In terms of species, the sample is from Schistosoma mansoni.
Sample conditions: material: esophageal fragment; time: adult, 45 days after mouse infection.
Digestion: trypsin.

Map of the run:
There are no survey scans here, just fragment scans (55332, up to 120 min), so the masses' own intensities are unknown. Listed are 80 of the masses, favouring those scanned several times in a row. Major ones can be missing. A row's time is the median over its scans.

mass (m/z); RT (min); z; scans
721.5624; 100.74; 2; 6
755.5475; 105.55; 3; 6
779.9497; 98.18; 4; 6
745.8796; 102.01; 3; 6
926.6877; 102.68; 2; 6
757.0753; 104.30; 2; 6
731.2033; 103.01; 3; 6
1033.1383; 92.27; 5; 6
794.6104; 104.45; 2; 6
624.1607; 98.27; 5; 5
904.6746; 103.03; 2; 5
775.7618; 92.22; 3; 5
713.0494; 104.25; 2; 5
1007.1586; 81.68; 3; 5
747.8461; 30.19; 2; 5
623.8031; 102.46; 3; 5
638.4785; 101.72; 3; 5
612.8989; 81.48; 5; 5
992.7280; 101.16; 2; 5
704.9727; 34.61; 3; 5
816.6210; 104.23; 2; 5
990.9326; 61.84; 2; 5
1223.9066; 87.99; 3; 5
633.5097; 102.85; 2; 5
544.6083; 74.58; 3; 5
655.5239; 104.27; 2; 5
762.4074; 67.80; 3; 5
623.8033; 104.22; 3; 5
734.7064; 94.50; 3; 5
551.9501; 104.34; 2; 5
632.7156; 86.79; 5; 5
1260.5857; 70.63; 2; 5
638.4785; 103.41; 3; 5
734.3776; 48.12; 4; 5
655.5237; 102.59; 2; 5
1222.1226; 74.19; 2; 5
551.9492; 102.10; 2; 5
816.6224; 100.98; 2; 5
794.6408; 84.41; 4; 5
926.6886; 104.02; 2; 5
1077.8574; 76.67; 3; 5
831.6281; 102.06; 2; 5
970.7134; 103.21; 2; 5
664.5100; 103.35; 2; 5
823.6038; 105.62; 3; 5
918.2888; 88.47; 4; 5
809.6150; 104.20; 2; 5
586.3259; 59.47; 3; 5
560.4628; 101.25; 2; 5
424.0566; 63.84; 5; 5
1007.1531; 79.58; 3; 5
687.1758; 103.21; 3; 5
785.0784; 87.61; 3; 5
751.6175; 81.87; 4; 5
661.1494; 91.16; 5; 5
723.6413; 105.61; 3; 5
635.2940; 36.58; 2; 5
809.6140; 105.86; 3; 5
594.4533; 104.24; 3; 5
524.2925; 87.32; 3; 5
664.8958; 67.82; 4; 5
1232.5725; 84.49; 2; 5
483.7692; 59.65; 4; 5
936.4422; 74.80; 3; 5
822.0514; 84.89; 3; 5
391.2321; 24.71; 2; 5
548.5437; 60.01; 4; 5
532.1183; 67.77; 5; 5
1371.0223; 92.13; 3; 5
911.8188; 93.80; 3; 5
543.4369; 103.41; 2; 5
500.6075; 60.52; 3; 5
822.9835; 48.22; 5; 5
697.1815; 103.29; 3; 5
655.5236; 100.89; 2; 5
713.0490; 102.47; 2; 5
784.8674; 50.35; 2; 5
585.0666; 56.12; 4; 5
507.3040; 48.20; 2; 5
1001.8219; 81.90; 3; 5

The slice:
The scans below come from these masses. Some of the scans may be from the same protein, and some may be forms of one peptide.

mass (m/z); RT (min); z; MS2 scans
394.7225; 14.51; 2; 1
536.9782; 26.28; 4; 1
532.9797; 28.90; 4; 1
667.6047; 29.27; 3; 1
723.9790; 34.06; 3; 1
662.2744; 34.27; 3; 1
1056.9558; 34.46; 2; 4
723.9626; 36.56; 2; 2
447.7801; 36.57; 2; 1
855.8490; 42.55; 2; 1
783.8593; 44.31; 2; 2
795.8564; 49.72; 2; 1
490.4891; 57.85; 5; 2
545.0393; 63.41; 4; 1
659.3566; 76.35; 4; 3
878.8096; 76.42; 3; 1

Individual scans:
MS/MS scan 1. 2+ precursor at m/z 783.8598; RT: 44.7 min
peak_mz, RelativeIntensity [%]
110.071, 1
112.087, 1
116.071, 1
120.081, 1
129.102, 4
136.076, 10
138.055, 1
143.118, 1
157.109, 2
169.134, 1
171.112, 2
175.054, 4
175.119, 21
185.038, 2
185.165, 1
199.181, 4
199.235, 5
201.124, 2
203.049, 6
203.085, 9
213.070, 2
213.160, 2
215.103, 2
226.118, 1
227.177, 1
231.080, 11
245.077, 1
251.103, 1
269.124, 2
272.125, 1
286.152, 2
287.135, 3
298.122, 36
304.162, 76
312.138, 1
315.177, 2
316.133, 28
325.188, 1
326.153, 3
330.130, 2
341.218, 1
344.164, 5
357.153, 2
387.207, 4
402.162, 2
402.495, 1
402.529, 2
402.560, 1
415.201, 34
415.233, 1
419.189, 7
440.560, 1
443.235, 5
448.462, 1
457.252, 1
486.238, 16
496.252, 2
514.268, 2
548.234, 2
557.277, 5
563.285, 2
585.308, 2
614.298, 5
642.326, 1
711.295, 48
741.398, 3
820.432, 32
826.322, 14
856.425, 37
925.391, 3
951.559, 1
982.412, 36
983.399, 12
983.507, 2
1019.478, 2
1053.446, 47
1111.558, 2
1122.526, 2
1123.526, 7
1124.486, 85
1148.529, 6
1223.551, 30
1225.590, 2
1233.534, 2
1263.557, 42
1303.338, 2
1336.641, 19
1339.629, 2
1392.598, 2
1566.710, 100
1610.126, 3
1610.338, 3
Labelled peaks:
* 175.119 = y1 +R
* 304.162 = y2 +E
* 419.189 = y3 +D
* 548.234 = y4 +E
* 711.295 = y5 +Y
* 826.322 = y6 +D
* 925.391 = y7 +V
* 982.412 = y8 +G
* 1053.446 = y9 +A
* 1124.486 = y10 +A
* 1223.551 = y11 +V
* 1336.641 = y12 +L
* 231.080 = b2 +M(ox)T(-h2o)
* 344.164 = b3 +L
* 443.235 = b4 +V
* 514.268 = b5 +A
* 585.308 = b6 +A
* 642.326 = b7 +G
* 741.398 = b8 +V
* 856.425 = b9 +D
* 1148.529 = b11 +YE
* 1263.557 = b12 +D
* 1392.598 = b13 +E
* 157.109 = y1-H2O
* 286.152 = y2-H2O
* 287.135 = y2-NH3
* 402.162 = y3-NH3
* 213.070 = b2-H2O
* 326.153 = b3-H2O
* 203.085 = a2
* 1566.710 = precursor
* 143.118 = int VA-CO
* 171.112 = int VA
* 185.165 = int LV-CO
* 213.160 = int LV
* 215.103 = int VD
* 245.077 = int ED
* 272.125 = int GVD
* 112.087 = immonium R-NH3
* 136.076 = immonium Y
Sequence: M(ox)T(-h2o)LVAAGVDYEDER
Est. probability: 90%

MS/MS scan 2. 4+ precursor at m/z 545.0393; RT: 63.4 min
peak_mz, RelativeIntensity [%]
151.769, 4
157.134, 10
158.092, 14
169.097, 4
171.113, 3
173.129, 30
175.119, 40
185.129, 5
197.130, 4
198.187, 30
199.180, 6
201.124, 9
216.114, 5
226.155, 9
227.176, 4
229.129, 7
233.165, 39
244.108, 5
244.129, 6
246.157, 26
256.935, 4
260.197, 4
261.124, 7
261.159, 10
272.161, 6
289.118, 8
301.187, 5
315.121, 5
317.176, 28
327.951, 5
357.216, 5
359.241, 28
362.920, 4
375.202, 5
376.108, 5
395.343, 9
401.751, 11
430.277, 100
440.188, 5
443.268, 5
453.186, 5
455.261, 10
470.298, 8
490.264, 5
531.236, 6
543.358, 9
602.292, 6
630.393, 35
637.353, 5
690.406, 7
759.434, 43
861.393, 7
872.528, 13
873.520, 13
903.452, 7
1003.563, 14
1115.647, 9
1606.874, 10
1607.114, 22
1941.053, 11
Labelled peaks:
* 175.119 = y1 +R
* 246.157 = y2 +A
* 359.241 = y3 +I
* 430.277 = y4 +A
* 543.358 = y5 +L
* 630.393 = y6 +S
* 759.434 = y7 +E
* 872.528 = y8 +L
* 1003.563 = y9 +M
* 201.124 = b2 +VT
* 158.092 = y1-NH3
* 229.129 = y2-NH3
* 173.129 = a2
* 157.134 = int LA-CO
* 185.129 = int LA
* 272.161 = int SLA
Sequence: VTDNHGHVKWMLESLAIAR
Est. probability: 99%

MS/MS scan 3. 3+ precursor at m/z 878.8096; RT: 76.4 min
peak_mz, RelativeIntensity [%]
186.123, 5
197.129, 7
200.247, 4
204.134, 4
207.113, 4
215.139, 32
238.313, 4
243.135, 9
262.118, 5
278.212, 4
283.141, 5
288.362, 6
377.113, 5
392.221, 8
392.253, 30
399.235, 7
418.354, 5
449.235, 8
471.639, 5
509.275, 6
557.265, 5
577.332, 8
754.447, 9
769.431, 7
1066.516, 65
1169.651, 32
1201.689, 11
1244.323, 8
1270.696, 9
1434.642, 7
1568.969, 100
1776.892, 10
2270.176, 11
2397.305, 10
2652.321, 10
Labelled peaks:
* 204.134 = y2 +GK
* 392.221 = y4 +ST
* 449.235 = y5 +G
* 577.332 = y6 +K
* 1066.516 = y10
* 243.135 = b2 +EI
* 754.447 = b7
* 186.123 = y2-H2O
* 509.275 = b5-H2O
* 215.139 = a2
* 377.113 = int C(cam)ES
* 399.235 = int NGKV
Sequence: EILNGKVPVLFNMIC(cam)ESLKGSTGK
Est. probability: 90%

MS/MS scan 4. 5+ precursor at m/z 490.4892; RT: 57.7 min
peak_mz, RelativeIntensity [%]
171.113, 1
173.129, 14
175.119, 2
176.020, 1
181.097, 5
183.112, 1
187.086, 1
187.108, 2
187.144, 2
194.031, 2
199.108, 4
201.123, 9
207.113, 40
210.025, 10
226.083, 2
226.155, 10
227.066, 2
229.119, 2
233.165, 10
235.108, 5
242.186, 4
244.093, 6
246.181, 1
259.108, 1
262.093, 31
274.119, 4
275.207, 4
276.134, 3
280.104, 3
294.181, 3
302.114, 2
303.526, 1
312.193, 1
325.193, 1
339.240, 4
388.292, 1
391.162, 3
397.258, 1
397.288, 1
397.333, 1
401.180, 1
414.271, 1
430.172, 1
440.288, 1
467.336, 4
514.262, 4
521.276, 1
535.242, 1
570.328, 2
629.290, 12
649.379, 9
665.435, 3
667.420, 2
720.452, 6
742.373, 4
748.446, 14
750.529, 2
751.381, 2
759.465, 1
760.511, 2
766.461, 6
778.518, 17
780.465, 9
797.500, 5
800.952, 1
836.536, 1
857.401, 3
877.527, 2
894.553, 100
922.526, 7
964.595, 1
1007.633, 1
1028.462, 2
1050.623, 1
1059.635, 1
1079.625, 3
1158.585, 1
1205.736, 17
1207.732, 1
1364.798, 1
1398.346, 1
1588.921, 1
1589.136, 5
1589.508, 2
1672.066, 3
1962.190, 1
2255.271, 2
Labelled peaks:
* 246.181 = y2 +VK
* 414.271 = y4 +PA
* 797.500 = y8
* 894.553 = y9 +P
* 1007.633 = y10 +I
* 1205.736 = y12 +PT
* 667.420 = y13^2+ +K
* 1672.066 = y16 +PKI
* 836.536 = y16^2+
* 201.123 = b2 +IS
* 877.527 = y9-NH3
* 183.112 = b2-H2O
* 173.129 = a2
* 294.181 = int PTI-H2O
* 312.193 = int PTI
* 339.240 = int PKI
* 391.162 = int FQD
* 430.172 = int QDW
* 440.288 = int IKPT
* 467.336 = int PKIK
* 665.435 = int PKIKPT
Sequence: ISFQDWPKIKPTIPGGRLPAVK
Est. probability: 90%

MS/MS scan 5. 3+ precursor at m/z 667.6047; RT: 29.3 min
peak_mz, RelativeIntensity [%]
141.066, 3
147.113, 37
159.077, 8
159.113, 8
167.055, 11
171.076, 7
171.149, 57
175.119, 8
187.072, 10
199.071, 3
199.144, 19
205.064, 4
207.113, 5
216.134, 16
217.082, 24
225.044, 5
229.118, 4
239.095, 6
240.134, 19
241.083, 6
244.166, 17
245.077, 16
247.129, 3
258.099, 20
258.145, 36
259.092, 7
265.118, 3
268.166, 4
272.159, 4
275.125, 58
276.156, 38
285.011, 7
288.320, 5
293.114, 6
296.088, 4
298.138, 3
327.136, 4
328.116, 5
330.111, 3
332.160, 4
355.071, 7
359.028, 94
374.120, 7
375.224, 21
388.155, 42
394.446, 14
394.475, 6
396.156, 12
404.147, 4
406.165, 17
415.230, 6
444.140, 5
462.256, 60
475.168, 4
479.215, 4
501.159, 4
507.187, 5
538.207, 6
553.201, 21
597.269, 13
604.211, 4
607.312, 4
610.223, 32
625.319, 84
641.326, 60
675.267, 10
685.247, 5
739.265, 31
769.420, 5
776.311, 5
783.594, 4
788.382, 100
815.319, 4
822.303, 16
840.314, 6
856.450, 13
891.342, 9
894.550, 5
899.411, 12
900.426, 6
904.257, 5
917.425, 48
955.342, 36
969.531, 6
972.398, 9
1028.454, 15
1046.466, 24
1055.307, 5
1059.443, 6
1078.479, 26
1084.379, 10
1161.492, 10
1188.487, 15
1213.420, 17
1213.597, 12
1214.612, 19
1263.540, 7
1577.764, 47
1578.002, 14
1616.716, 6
Labelled peaks:
* 147.113 = y1 +K
* 276.156 = y2 +E
* 375.224 = y3 +V
* 462.256 = y4 +S
* 625.319 = y5 +Y
* 788.382 = y6 +Y
* 917.425 = y7 +E
* 1046.466 = y8 +E
* 1161.492 = y9 +D
* 275.125 = b2 +HH
* 406.165 = b3 +M
* 553.201 = b4 +M(ox)
* 610.223 = b5 +G
* 739.265 = b6 +E
* 840.314 = b7 +T
* 955.342 = b8 +D
* 1084.379 = b9 +E
* 1213.420 = b10 +E
* 258.145 = y2-H2O
* 607.312 = y5-H2O
* 899.411 = y7-H2O
* 1028.454 = y8-H2O
* 388.155 = b3-H2O
* 675.267 = b6-CH4SO
* 776.311 = b7-CH4SO
* 822.303 = b7-H2O
* 891.342 = b8-CH4SO
* 247.129 = a2
* 159.077 = int GE-CO
* 187.072 = int GE
* 199.071 = int TD-H2O
* 205.064 = int M(ox)G
* 217.082 = int TD
* 229.118 = int VE
* 241.083 = int EE-H2O
* 245.077 = int DE
* 259.092 = int EE
* 265.118 = int EY-CO
* 293.114 = int EY
* 327.136 = int YY
* 374.120 = int DEE
* 475.168 = int ETDE
* 479.215 = int YSVE
Sequence: HHMM(ox)GETDEEYYSVEK
Est. probability: 98%

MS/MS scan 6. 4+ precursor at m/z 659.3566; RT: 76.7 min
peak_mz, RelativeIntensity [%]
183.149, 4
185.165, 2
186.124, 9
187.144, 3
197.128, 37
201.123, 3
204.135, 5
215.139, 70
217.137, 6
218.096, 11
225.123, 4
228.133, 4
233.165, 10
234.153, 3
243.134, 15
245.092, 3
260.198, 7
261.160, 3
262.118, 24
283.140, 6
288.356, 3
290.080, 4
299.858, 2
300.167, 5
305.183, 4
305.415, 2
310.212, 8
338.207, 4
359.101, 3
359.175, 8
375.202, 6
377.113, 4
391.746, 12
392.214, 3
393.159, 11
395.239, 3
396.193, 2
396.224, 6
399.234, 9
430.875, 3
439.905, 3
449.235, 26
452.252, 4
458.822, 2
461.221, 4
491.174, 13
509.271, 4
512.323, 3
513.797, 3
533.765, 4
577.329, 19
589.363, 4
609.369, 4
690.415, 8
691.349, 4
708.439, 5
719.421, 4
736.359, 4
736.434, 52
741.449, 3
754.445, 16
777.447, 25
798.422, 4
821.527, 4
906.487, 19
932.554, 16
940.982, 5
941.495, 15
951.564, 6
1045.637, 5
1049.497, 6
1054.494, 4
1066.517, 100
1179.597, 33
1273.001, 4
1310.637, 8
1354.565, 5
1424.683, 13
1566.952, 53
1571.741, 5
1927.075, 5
The same neutral mass as scan 3, at another charge and at about the same time. The peaks in common include that scan's b2, b7, y2, y4, y5, y6 and y10.
Labelled peaks:
* 204.135 = y2 +GK
* 305.183 = y3 +T
* 392.214 = y4 +S
* 449.235 = y5 +G
* 225.123 = y5^2+
* 577.329 = y6 +K
* 690.415 = y7 +L
* 777.447 = y8 +S
* 906.487 = y9 +E
* 1066.517 = y10 +C(cam)
* 533.765 = y10^2+
* 1179.597 = y11 +I
* 1310.637 = y12 +M
* 1424.683 = y13 +N
* 1571.741 = y14 +F
* 940.982 = y17^2+ +PVL
* 243.134 = b2 +EI
* 754.445 = b7
* 186.124 = y2-H2O
* 1049.497 = y10-NH3
* 338.207 = b3-H2O
* 452.252 = b4-H2O
* 509.271 = b5-H2O
* 736.434 = b7-H2O
* 932.554 = b9-H2O
* 1045.637 = b10-H2O
* 215.139 = a2
* 197.128 = int VP
* 201.123 = int SL
* 228.133 = int LN
* 233.165 = int LF-CO
* 261.160 = int LF
* 262.118 = int FN
* 290.080 = int C(cam)E
* 300.167 = int NGK
* 310.212 = int PVL
* 359.101 = int C(cam)ES-H2O
* 359.175 = int NMI
* 375.202 = int LFN
* 377.113 = int C(cam)ES
* 393.159 = int FNM
* 399.234 = int NGKV
Sequence: EILNGKVPVLFNMIC(cam)ESLKGSTGK
Est. probability: 99%

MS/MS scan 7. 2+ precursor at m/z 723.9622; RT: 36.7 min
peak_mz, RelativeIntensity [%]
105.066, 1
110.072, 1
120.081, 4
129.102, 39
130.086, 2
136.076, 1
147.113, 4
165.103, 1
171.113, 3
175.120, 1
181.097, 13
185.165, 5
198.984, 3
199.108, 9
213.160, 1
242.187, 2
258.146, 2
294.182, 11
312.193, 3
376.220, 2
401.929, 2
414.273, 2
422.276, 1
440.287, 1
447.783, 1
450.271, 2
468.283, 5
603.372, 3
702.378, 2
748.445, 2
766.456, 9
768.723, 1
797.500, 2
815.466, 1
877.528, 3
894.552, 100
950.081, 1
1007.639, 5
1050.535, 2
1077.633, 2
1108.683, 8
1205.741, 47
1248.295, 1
Relative to scan 4, this peptide measures about 1001.50 Da lighter. The peaks in common include scan 4's y4, y8, y9, y10 and y12.
Labelled peaks:
* 147.113 = y1 +K
* 414.273 = y4 +PAV
* 797.500 = y8
* 894.552 = y9 +P
* 447.783 = y9^2+
* 1007.639 = y10 +I
* 1108.683 = y11 +T
* 1205.741 = y12 +P
* 603.372 = y12^2+
* 242.187 = b2 +IK
* 440.287 = b4 +PT
* 129.102 = y1-H2O
* 130.086 = y1-NH3
* 877.528 = y9-NH3
* 422.276 = b4-H2O
* 171.113 = int AV
* 181.097 = int PT-H2O
* 199.108 = int PT
* 294.182 = int PTI-H2O
* 312.193 = int PTI
Sequence: IKPTIPGGRLPAVK
Est. probability: 99%

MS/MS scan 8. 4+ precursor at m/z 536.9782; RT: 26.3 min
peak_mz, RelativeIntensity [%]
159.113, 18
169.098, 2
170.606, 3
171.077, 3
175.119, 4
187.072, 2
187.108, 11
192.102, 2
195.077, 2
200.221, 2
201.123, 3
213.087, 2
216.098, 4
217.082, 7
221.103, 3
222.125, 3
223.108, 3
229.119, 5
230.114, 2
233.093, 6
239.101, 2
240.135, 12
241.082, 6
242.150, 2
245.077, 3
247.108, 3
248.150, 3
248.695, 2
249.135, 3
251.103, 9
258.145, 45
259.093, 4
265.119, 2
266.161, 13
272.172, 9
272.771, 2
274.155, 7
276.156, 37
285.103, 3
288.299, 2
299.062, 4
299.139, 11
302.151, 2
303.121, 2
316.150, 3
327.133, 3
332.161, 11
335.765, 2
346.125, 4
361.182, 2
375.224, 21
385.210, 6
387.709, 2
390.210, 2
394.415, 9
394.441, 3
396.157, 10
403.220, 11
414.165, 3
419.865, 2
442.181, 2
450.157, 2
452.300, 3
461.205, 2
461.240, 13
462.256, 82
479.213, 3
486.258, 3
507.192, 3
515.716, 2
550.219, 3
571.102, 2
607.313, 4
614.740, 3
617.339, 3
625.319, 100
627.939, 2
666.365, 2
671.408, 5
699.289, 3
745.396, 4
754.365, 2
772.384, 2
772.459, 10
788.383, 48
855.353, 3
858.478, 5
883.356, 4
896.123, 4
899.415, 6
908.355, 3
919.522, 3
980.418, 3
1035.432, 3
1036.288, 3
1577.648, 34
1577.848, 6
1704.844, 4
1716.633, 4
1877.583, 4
Relative to scan 5, the neutral mass is about 144.09 Da heavier. The peaks in common include scan 5's y2, y3, y4, y5 and y6. Moved by the same mass: scan 5's b6 to 883.356 (b7 here).
Labelled peaks:
* 276.156 = y2 +EK
* 375.224 = y3 +V
* 462.256 = y4 +S
* 625.319 = y5 +Y
* 788.383 = y6 +Y
* 266.161 = b2 +KH
* 403.220 = b3 +H
* 883.356 = b7
* 442.181 = b7^2+
* 550.219 = b9^2+ +TD
* 614.740 = b10^2+ +E
* 258.145 = y2-H2O
* 607.313 = y5-H2O
* 899.415 = y7-H2O
* 248.150 = b2-H2O
* 249.135 = b2-NH3
* 385.210 = b3-H2O
* 486.258 = b4-CH4SO
* 1035.432 = b9-CH4SO
* 159.113 = int SV-CO
* 169.098 = int SV-H2O
* 187.072 = int GE
* 187.108 = int SV
* 201.123 = int VE-CO
* 217.082 = int TD
* 223.108 = int YS-CO
* 229.119 = int VE
* 233.093 = int YS-H2O
* 241.082 = int EE-H2O
* 245.077 = int DE
* 251.103 = int YS
* 259.093 = int EE
* 285.103 = int HM(ox)
* 299.139 = int YY-CO
* 316.150 = int SVE
* 327.133 = int YY
* 346.125 = int ETD
* 396.157 = int YYS-H2O
* 414.165 = int YYS
* 479.213 = int YSVE
Sequence: KHHM(ox)M(ox)GETDEEYYSVEK
Est. probability: 99%

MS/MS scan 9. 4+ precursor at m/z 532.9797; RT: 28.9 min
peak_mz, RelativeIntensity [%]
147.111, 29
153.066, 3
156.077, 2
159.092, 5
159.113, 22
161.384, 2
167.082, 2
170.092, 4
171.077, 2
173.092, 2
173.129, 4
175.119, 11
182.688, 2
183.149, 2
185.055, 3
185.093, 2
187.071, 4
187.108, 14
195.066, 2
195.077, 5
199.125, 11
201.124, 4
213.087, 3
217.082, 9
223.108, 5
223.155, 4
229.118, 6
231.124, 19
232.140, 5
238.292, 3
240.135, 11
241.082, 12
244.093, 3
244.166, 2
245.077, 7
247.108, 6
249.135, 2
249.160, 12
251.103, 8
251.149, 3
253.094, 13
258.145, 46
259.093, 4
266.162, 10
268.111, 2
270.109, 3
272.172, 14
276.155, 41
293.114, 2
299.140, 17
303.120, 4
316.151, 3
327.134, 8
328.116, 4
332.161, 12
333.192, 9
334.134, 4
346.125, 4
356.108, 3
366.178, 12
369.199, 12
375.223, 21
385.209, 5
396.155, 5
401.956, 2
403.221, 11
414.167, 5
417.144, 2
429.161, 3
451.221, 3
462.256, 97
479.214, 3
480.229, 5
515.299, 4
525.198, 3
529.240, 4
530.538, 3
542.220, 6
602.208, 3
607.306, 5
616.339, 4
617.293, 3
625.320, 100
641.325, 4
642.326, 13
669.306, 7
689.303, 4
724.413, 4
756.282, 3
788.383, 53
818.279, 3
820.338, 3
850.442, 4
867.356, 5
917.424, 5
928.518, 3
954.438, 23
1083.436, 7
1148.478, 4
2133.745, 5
Against scan 8, the neutral mass is about 15.99 Da lighter. The peaks in common include scan 8's b2, b3, y2, y3, y4, y5 and y6. Shifted by that mass, divided by the ion's charge: scan 8's b7 to 867.356, b9^2+ to 542.220.
Labelled peaks:
* 147.111 = y1 +K
* 276.155 = y2 +E
* 375.223 = y3 +V
* 462.256 = y4 +S
* 625.320 = y5 +Y
* 788.383 = y6 +Y
* 917.424 = y7 +E
* 266.162 = b2 +KH
* 403.221 = b3 +H
* 867.356 = b7
* 1083.436 = b9 +TD
* 542.220 = b9^2+
* 258.145 = y2-H2O
* 607.306 = y5-H2O
* 249.135 = b2-NH3
* 385.209 = b3-H2O
* 617.293 = b5-CH4SO
* 1148.478 = b10-CH4SO
* 159.113 = int SV-CO
* 187.071 = int GE
* 187.108 = int SV
* 201.124 = int VE-CO
* 217.082 = int TD
* 223.108 = int YS-CO
* 229.118 = int VE
* 241.082 = int EE-H2O
* 245.077 = int DE
* 251.103 = int YS
* 259.093 = int EE
* 293.114 = int EY
* 299.140 = int YY-CO
* 316.151 = int SVE
* 327.134 = int YY
* 328.116 = int ETD-H2O
* 346.125 = int ETD
* 396.155 = int YYS-H2O
* 414.167 = int YYS
* 479.214 = int YSVE
Sequence: KHHMM(ox)GETDEEYYSVEK
Est. probability: 55%
Alternatives: KHHM(ox)MGETDEEYYSVEK, probability 40%
The site of the modification is ambiguous.

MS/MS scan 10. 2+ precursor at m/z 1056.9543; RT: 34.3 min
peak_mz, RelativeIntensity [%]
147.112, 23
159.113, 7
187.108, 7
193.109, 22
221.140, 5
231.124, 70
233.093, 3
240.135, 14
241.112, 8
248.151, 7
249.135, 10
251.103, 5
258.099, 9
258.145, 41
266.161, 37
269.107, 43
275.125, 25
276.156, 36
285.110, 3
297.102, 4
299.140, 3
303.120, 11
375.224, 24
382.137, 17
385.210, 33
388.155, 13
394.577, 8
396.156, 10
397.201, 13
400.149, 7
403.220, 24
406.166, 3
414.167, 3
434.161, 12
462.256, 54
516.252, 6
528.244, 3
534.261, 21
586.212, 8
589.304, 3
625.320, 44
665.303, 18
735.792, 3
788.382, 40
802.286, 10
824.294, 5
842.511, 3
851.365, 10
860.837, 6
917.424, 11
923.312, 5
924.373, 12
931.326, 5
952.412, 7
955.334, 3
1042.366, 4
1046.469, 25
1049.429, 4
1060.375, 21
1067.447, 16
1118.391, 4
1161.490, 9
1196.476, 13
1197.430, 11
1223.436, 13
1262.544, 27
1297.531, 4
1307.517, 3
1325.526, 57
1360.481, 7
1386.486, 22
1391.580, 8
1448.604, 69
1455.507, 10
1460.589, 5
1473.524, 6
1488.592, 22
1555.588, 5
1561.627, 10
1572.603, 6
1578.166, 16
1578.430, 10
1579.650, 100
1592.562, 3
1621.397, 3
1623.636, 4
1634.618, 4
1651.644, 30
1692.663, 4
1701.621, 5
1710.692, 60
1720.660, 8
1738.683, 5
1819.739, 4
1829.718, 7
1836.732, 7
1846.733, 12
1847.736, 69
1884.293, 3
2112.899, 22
Compared with scan 8, the neutral mass is about 31.99 Da lighter. The peaks in common include scan 8's b2, b3, y2, y3, y4, y5 and y6. Moved by the same mass: scan 8's b7 to 851.365.
Labelled peaks:
* 147.112 = y1 +K
* 276.156 = y2 +E
* 375.224 = y3 +V
* 462.256 = y4 +S
* 625.320 = y5 +Y
* 788.382 = y6 +Y
* 917.424 = y7 +E
* 1046.469 = y8 +E
* 1161.490 = y9 +D
* 1262.544 = y10 +T
* 1391.580 = y11 +E
* 1448.604 = y12 +G
* 1579.650 = y13 +M
* 1710.692 = y14 +M
* 1847.736 = y15 +H
* 924.373 = y15^2+
* 266.161 = b2 +KH
* 403.220 = b3 +H
* 534.261 = b4 +M
* 665.303 = b5 +M
* 851.365 = b7 +GE
* 952.412 = b8 +T
* 1067.447 = b9 +D
* 1196.476 = b10 +E
* 1325.526 = b11 +E
* 1488.592 = b12 +Y
* 1651.644 = b13 +Y
* 1738.683 = b14 +S
* 258.145 = y2-H2O
* 1561.627 = y13-H2O
* 1692.663 = y14-H2O
* 248.151 = b2-H2O
* 249.135 = b2-NH3
* 385.210 = b3-H2O
* 516.252 = b4-H2O
* 1049.429 = b9-H2O
* 1307.517 = b11-H2O
* 735.792 = b12-H2O^2+
* 1634.618 = b13-NH3
* 1720.660 = b14-H2O
* 860.837 = b14-H2O^2+
* 1819.739 = b15-H2O
* 1297.531 = a11
* 1460.589 = a12
* 2112.899 = precursor
* 159.113 = int SV-CO
* 187.108 = int SV
* 233.093 = int YS-H2O
* 241.112 = int HM-CO
* 251.103 = int YS
* 269.107 = int HM
* 275.125 = int HH
* 396.156 = int YYS-H2O
* 400.149 = int HMM
* 406.166 = int HHM
* 414.167 = int YYS
Sequence: KHHMMGETDEEYYSVEK
Est. probability: 99%

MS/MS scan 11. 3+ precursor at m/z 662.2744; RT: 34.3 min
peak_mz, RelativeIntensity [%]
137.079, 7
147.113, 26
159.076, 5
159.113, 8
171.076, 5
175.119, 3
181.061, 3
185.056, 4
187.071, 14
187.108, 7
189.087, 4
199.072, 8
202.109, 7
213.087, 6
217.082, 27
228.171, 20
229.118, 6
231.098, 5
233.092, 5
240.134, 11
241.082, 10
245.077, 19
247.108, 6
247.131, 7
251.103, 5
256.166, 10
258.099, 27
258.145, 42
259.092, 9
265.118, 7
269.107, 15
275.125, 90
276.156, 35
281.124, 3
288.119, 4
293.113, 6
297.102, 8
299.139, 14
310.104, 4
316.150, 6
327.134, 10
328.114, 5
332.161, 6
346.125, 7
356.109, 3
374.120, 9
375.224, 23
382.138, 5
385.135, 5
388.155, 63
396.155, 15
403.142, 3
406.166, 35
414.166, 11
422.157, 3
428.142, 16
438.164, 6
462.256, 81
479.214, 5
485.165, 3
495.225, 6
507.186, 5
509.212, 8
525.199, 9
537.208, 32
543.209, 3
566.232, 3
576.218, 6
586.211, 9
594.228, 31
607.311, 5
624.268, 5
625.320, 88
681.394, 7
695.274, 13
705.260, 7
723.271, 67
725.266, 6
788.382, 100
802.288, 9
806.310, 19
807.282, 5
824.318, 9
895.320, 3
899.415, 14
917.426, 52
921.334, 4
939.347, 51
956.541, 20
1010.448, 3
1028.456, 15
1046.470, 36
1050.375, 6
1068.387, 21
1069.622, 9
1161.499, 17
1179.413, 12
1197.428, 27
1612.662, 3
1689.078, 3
Compared with scan 5, this peptide measures about 15.99 Da lighter. Recurring here: scan 5's y2, y3, y4, y5, y6, y7, y8 and y9. Moved by the same mass: that scan's b4 to 537.208, b5 to 594.228, b6 to 723.271, b7 to 824.318, b8 to 939.347.
Labelled peaks:
* 147.113 = y1 +K
* 276.156 = y2 +E
* 375.224 = y3 +V
* 462.256 = y4 +S
* 625.320 = y5 +Y
* 788.382 = y6 +Y
* 917.426 = y7 +E
* 1046.470 = y8 +E
* 1161.499 = y9 +D
* 275.125 = b2 +HH
* 406.166 = b3 +M
* 537.208 = b4 +M
* 269.107 = b4^2+
* 594.228 = b5 +G
* 723.271 = b6 +E
* 824.318 = b7 +T
* 939.347 = b8 +D
* 1068.387 = b9 +E
* 1197.428 = b10 +E
* 258.145 = y2-H2O
* 607.311 = y5-H2O
* 899.415 = y7-H2O
* 1028.456 = y8-H2O
* 388.155 = b3-H2O
* 576.218 = b5-H2O
* 705.260 = b6-H2O
* 806.310 = b7-H2O
* 921.334 = b8-H2O
* 1050.375 = b9-H2O
* 1179.413 = b10-H2O
* 247.131 = a2
* 509.212 = a4
* 566.232 = a5
* 695.274 = a6
* 159.076 = int GE-CO
* 159.113 = int SV-CO
* 187.071 = int GE
* 187.108 = int SV
* 189.087 = int TD-CO
* 199.072 = int TD-H2O
* 213.087 = int ET-H2O
* 217.082 = int TD
* 229.118 = int VE
* 231.098 = int ET
* 233.092 = int YS-H2O
* 241.082 = int EE-H2O
* 245.077 = int DE
* 251.103 = int YS
* 259.092 = int EE
* 265.118 = int EY-CO
* 288.119 = int GET
* 293.113 = int EY
* 299.139 = int YY-CO
* 316.150 = int SVE
* 327.134 = int YY
* 328.114 = int ETD-H2O
* 346.125 = int ETD
* 356.109 = int DEE-H2O
* 374.120 = int DEE
* 396.155 = int YYS-H2O
* 414.166 = int YYS
* 422.157 = int EEY
* 479.214 = int YSVE
* 543.209 = int EYYS
Sequence: HHMMGETDEEYYSVEK
Est. probability: 99%

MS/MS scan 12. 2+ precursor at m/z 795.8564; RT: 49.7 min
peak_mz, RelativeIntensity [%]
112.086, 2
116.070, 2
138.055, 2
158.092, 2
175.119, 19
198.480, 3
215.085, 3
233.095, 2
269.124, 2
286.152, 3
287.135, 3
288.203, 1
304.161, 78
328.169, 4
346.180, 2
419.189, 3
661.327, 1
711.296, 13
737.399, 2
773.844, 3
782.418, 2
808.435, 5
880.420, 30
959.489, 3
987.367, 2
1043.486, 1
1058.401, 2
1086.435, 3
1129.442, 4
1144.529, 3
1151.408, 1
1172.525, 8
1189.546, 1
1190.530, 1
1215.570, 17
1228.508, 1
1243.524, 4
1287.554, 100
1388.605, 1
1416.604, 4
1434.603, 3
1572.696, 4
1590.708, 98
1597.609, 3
Compared with scan 1, the neutral mass is about 23.99 Da heavier. The peaks in common include scan 1's y1, y2, y3 and y5. Shifted by that mass: that scan's b9 to 880.420, b11 to 1172.525, b12 to 1287.554, b13 to 1416.604.
Labelled peaks:
* 175.119 = y1 +R
* 304.161 = y2 +E
* 419.189 = y3 +D
* 711.296 = y5 +YE
* 233.095 = b2 +MT
* 346.180 = b3 +L
* 880.420 = b9
* 1043.486 = b10 +Y
* 1172.525 = b11 +E
* 1287.554 = b12 +D
* 1416.604 = b13 +E
* 158.092 = y1-NH3
* 286.152 = y2-H2O
* 287.135 = y2-NH3
* 987.367 = y8-NH3
* 1058.401 = y9-NH3
* 1129.442 = y10-NH3
* 1228.508 = y11-NH3
* 215.085 = b2-H2O
* 328.169 = b3-H2O
* 1144.529 = a11
* 1388.605 = a13
* 1590.708 = precursor
* 112.086 = immonium R-NH3
Sequence: MTLVAAGVDYEDER and a sodium ion in place of a proton (+21.982 Da), position not fixed by the fragments
Est. probability: 90%

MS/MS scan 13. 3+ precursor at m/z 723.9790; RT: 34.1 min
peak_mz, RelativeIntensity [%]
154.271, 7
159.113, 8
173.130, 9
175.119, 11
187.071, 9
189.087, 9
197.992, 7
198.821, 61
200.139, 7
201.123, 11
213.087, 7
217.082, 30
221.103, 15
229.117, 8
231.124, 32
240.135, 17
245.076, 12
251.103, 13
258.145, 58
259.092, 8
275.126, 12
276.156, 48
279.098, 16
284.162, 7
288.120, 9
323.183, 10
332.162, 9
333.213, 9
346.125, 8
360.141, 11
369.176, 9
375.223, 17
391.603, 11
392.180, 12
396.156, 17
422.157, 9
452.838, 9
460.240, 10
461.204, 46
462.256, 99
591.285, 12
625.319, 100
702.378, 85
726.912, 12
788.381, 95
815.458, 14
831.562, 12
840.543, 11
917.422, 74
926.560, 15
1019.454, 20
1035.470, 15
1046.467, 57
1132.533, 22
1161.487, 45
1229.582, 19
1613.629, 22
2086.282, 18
Labelled peaks:
* 276.156 = y2 +EK
* 375.223 = y3 +V
* 462.256 = y4 +S
* 625.319 = y5 +Y
* 788.381 = y6 +Y
* 917.422 = y7 +E
* 1046.467 = y8 +E
* 1161.487 = y9 +D
* 323.183 = b2 +(cam)-KH
* 460.240 = b3 +H
* 591.285 = b4 +M
* 258.145 = y2-H2O
* 187.071 = int GE
* 189.087 = int TD-CO
* 201.123 = int VE-CO
* 217.082 = int TD
* 229.117 = int VE
* 245.076 = int DE
* 251.103 = int YS
* 259.092 = int EE
* 275.126 = int HH
* 288.120 = int GET
* 346.125 = int ETD
* 422.157 = int EEY
Sequence: (cam)-KHHMMGETDEEYYSVEK
Est. probability: 40%
Alternatives: KH(cam)HMMGETDEEYYSVEK, probability 25%; K(cam)HHMMGETDEEYYSVEK, probability 5%; something unlisted, probability 30%
The site of the modification is ambiguous.

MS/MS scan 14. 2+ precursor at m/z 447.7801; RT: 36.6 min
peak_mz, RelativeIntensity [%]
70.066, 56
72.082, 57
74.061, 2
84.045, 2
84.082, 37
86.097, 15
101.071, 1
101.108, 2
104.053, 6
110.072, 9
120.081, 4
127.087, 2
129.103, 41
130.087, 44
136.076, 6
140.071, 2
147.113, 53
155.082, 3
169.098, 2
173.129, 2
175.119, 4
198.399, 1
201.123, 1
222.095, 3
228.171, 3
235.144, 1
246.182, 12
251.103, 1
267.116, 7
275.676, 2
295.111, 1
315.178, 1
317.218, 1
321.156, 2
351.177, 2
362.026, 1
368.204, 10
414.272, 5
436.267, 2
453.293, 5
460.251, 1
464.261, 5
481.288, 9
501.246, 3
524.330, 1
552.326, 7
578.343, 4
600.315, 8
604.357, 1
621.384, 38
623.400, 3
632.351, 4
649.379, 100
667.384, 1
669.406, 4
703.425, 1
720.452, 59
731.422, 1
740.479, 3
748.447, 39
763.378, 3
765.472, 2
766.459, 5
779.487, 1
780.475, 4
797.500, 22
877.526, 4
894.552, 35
Against scan 7, the neutral mass is about 552.36 Da lighter. Recurring here: scan 7's y1, y4 and y8.
Labelled peaks:
* 147.113 = y1 +K
* 246.182 = y2 +V
* 317.218 = y3 +A
* 414.272 = y4 +P
* 740.479 = y7 +GRL
* 797.500 = y8 +G
* 155.082 = b2 +PG
* 368.204 = b4 +GR
* 481.288 = b5 +L
* 578.343 = b6 +P
* 649.379 = b7 +A
* 748.447 = b8 +V
* 129.103 = y1-H2O
* 130.087 = y1-NH3
* 228.171 = y2-H2O
* 780.475 = y8-NH3
* 351.177 = b4-NH3
* 464.261 = b5-NH3
* 632.351 = b7-NH3
* 731.422 = b8-NH3
* 127.087 = a2
* 453.293 = a5
* 621.384 = a7
* 720.452 = a8
* 894.552 = precursor
* 169.098 = int PA
* 70.066 = immonium P
* 72.082 = immonium V
* 84.082 = immonium K-NH3
* 86.097 = immonium L/I
* 101.108 = immonium K
Sequence: PGGRLPAVK
Est. probability: 99%

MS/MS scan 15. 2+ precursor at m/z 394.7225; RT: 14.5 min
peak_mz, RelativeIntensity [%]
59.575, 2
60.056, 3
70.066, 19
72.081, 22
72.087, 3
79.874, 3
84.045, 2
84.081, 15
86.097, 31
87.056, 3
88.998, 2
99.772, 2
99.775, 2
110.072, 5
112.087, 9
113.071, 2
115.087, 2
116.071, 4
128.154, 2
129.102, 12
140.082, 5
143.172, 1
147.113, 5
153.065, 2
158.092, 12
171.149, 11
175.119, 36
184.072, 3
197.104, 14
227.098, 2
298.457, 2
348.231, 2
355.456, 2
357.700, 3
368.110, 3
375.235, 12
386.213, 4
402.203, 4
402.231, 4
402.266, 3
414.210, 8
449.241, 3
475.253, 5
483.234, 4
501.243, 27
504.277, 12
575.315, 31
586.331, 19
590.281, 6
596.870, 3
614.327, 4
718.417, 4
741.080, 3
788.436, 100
Labelled peaks:
* 175.119 = y1 +R
* 375.235 = y3 +SI
* 504.277 = y4 +E
* 575.315 = y5 +A
* 414.210 = b4
* 501.243 = b5 +S
* 614.327 = b6 +I
* 158.092 = y1-NH3
* 357.700 = y6-NH3^2+
* 197.104 = b2-NH3
* 483.234 = b5-H2O
* 586.331 = a6
* 386.213 = precursor-NH3^2+
* 788.436 = precursor
* 84.045 = immonium E-H2O
* 86.097 = immonium L/I
* 112.087 = immonium R-NH3
Sequence: GRAESIR
Est. probability: 99%

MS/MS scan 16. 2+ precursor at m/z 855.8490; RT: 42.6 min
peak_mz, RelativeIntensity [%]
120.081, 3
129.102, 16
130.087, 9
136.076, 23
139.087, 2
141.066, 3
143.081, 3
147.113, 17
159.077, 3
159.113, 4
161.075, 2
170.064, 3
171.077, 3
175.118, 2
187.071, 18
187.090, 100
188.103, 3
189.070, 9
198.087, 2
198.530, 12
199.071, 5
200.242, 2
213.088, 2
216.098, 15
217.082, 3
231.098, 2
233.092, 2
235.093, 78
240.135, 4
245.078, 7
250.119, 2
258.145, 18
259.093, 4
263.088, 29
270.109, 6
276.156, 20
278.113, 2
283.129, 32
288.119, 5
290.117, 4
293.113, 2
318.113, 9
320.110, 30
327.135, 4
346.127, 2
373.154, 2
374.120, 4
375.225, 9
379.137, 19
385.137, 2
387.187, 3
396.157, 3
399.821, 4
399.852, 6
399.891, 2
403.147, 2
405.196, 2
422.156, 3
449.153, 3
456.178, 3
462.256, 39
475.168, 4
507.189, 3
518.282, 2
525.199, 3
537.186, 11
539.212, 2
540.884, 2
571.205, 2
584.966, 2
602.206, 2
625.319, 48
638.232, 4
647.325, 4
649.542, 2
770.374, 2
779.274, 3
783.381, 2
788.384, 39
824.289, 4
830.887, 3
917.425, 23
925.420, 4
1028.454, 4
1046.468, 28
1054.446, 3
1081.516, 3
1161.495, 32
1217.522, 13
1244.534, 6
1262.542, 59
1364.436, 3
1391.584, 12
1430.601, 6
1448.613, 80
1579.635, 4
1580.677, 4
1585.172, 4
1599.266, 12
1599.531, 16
Compared with scan 11, the neutral mass is about 274.12 Da lighter. Shared peaks include scan 11's y2, y3, y4, y5, y6, y7, y8 and y9. Moved by the same mass: scan 11's b4 to 263.088 (b2 here), b5 to 320.110 (b3 here), b6 to 449.153 (b4 here).
Labelled peaks:
* 147.113 = y1 +K
* 276.156 = y2 +E
* 375.225 = y3 +V
* 462.256 = y4 +S
* 625.319 = y5 +Y
* 788.384 = y6 +Y
* 917.425 = y7 +E
* 1046.468 = y8 +E
* 1161.495 = y9 +D
* 1262.542 = y10 +T
* 1391.584 = y11 +E
* 1448.613 = y12 +G
* 1579.635 = y13 +M
* 263.088 = b2 +MM
* 320.110 = b3 +G
* 449.153 = b4 +E
* 129.102 = y1-H2O
* 130.087 = y1-NH3
* 258.145 = y2-H2O
* 770.374 = y6-H2O
* 1028.454 = y8-H2O
* 1244.534 = y10-H2O
* 1430.601 = y12-H2O
* 245.078 = b2-H2O
* 235.093 = a2
* 159.077 = int GE-CO
* 161.075 = int MG-CO
* 187.071 = int GE
* 189.070 = int MG
* 199.071 = int TD-H2O
* 213.088 = int ET-H2O
* 217.082 = int TD
* 231.098 = int ET
* 259.093 = int EE
* 270.109 = int GET-H2O
* 288.119 = int GET
* 293.113 = int EY
* 318.113 = int MGE
* 327.135 = int YY
* 346.127 = int ETD
* 374.120 = int DEE
* 403.147 = int GETD
* 422.156 = int EEY
* 456.178 = int EYY
* 475.168 = int ETDE
* 537.186 = int DEEY
* 136.076 = immonium Y
Sequence: MMGETDEEYYSVEK
Est. probability: 99%

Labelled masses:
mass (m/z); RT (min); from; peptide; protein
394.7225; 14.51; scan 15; GRAESIR; GST28
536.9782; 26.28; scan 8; KHHM(ox)M(ox)GETDEEYYSVEK; GST28
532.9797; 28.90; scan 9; KHHMM(ox)GETDEEYYSVEK (site uncertain); GST28
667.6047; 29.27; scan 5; HHMM(ox)GETDEEYYSVEK; GST28
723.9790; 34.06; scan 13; (cam)-KHHMMGETDEEYYSVEK (only a guess); GST28, if the peptide is right
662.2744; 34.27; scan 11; HHMMGETDEEYYSVEK; GST28
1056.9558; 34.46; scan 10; KHHMMGETDEEYYSVEK; GST28
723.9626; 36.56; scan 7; IKPTIPGGRLPAVK; GST28
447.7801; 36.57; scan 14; PGGRLPAVK; GST28
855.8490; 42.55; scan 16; MMGETDEEYYSVEK; GST28
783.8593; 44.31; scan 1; M(ox)T(-h2o)LVAAGVDYEDER; GST28
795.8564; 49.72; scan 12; MTLVAAGVDYEDER, carrying a sodium ion in place of a proton (+21.982 Da) at an undetermined site; GST28
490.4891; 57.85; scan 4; ISFQDWPKIKPTIPGGRLPAVK; GST28
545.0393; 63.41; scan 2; VTDNHGHVKWMLESLAIAR; a variant or close relative of GST28
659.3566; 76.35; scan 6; EILNGKVPVLFNMIC(cam)ESLKGSTGK; a variant or close relative of GST28
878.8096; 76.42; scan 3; EILNGKVPVLFNMIC(cam)ESLKGSTGK; a variant or close relative of GST28

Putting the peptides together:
- Scans 1, 2, 3, 4, 5, 6, 7, 8, 9, 10, 11, 12, 14, 15 and 16: 10 peptides of Glutathione S-transferase class-mu 28 kDa isozyme (GST28, P09792) or of its close relatives. Scan 13 may belong here too.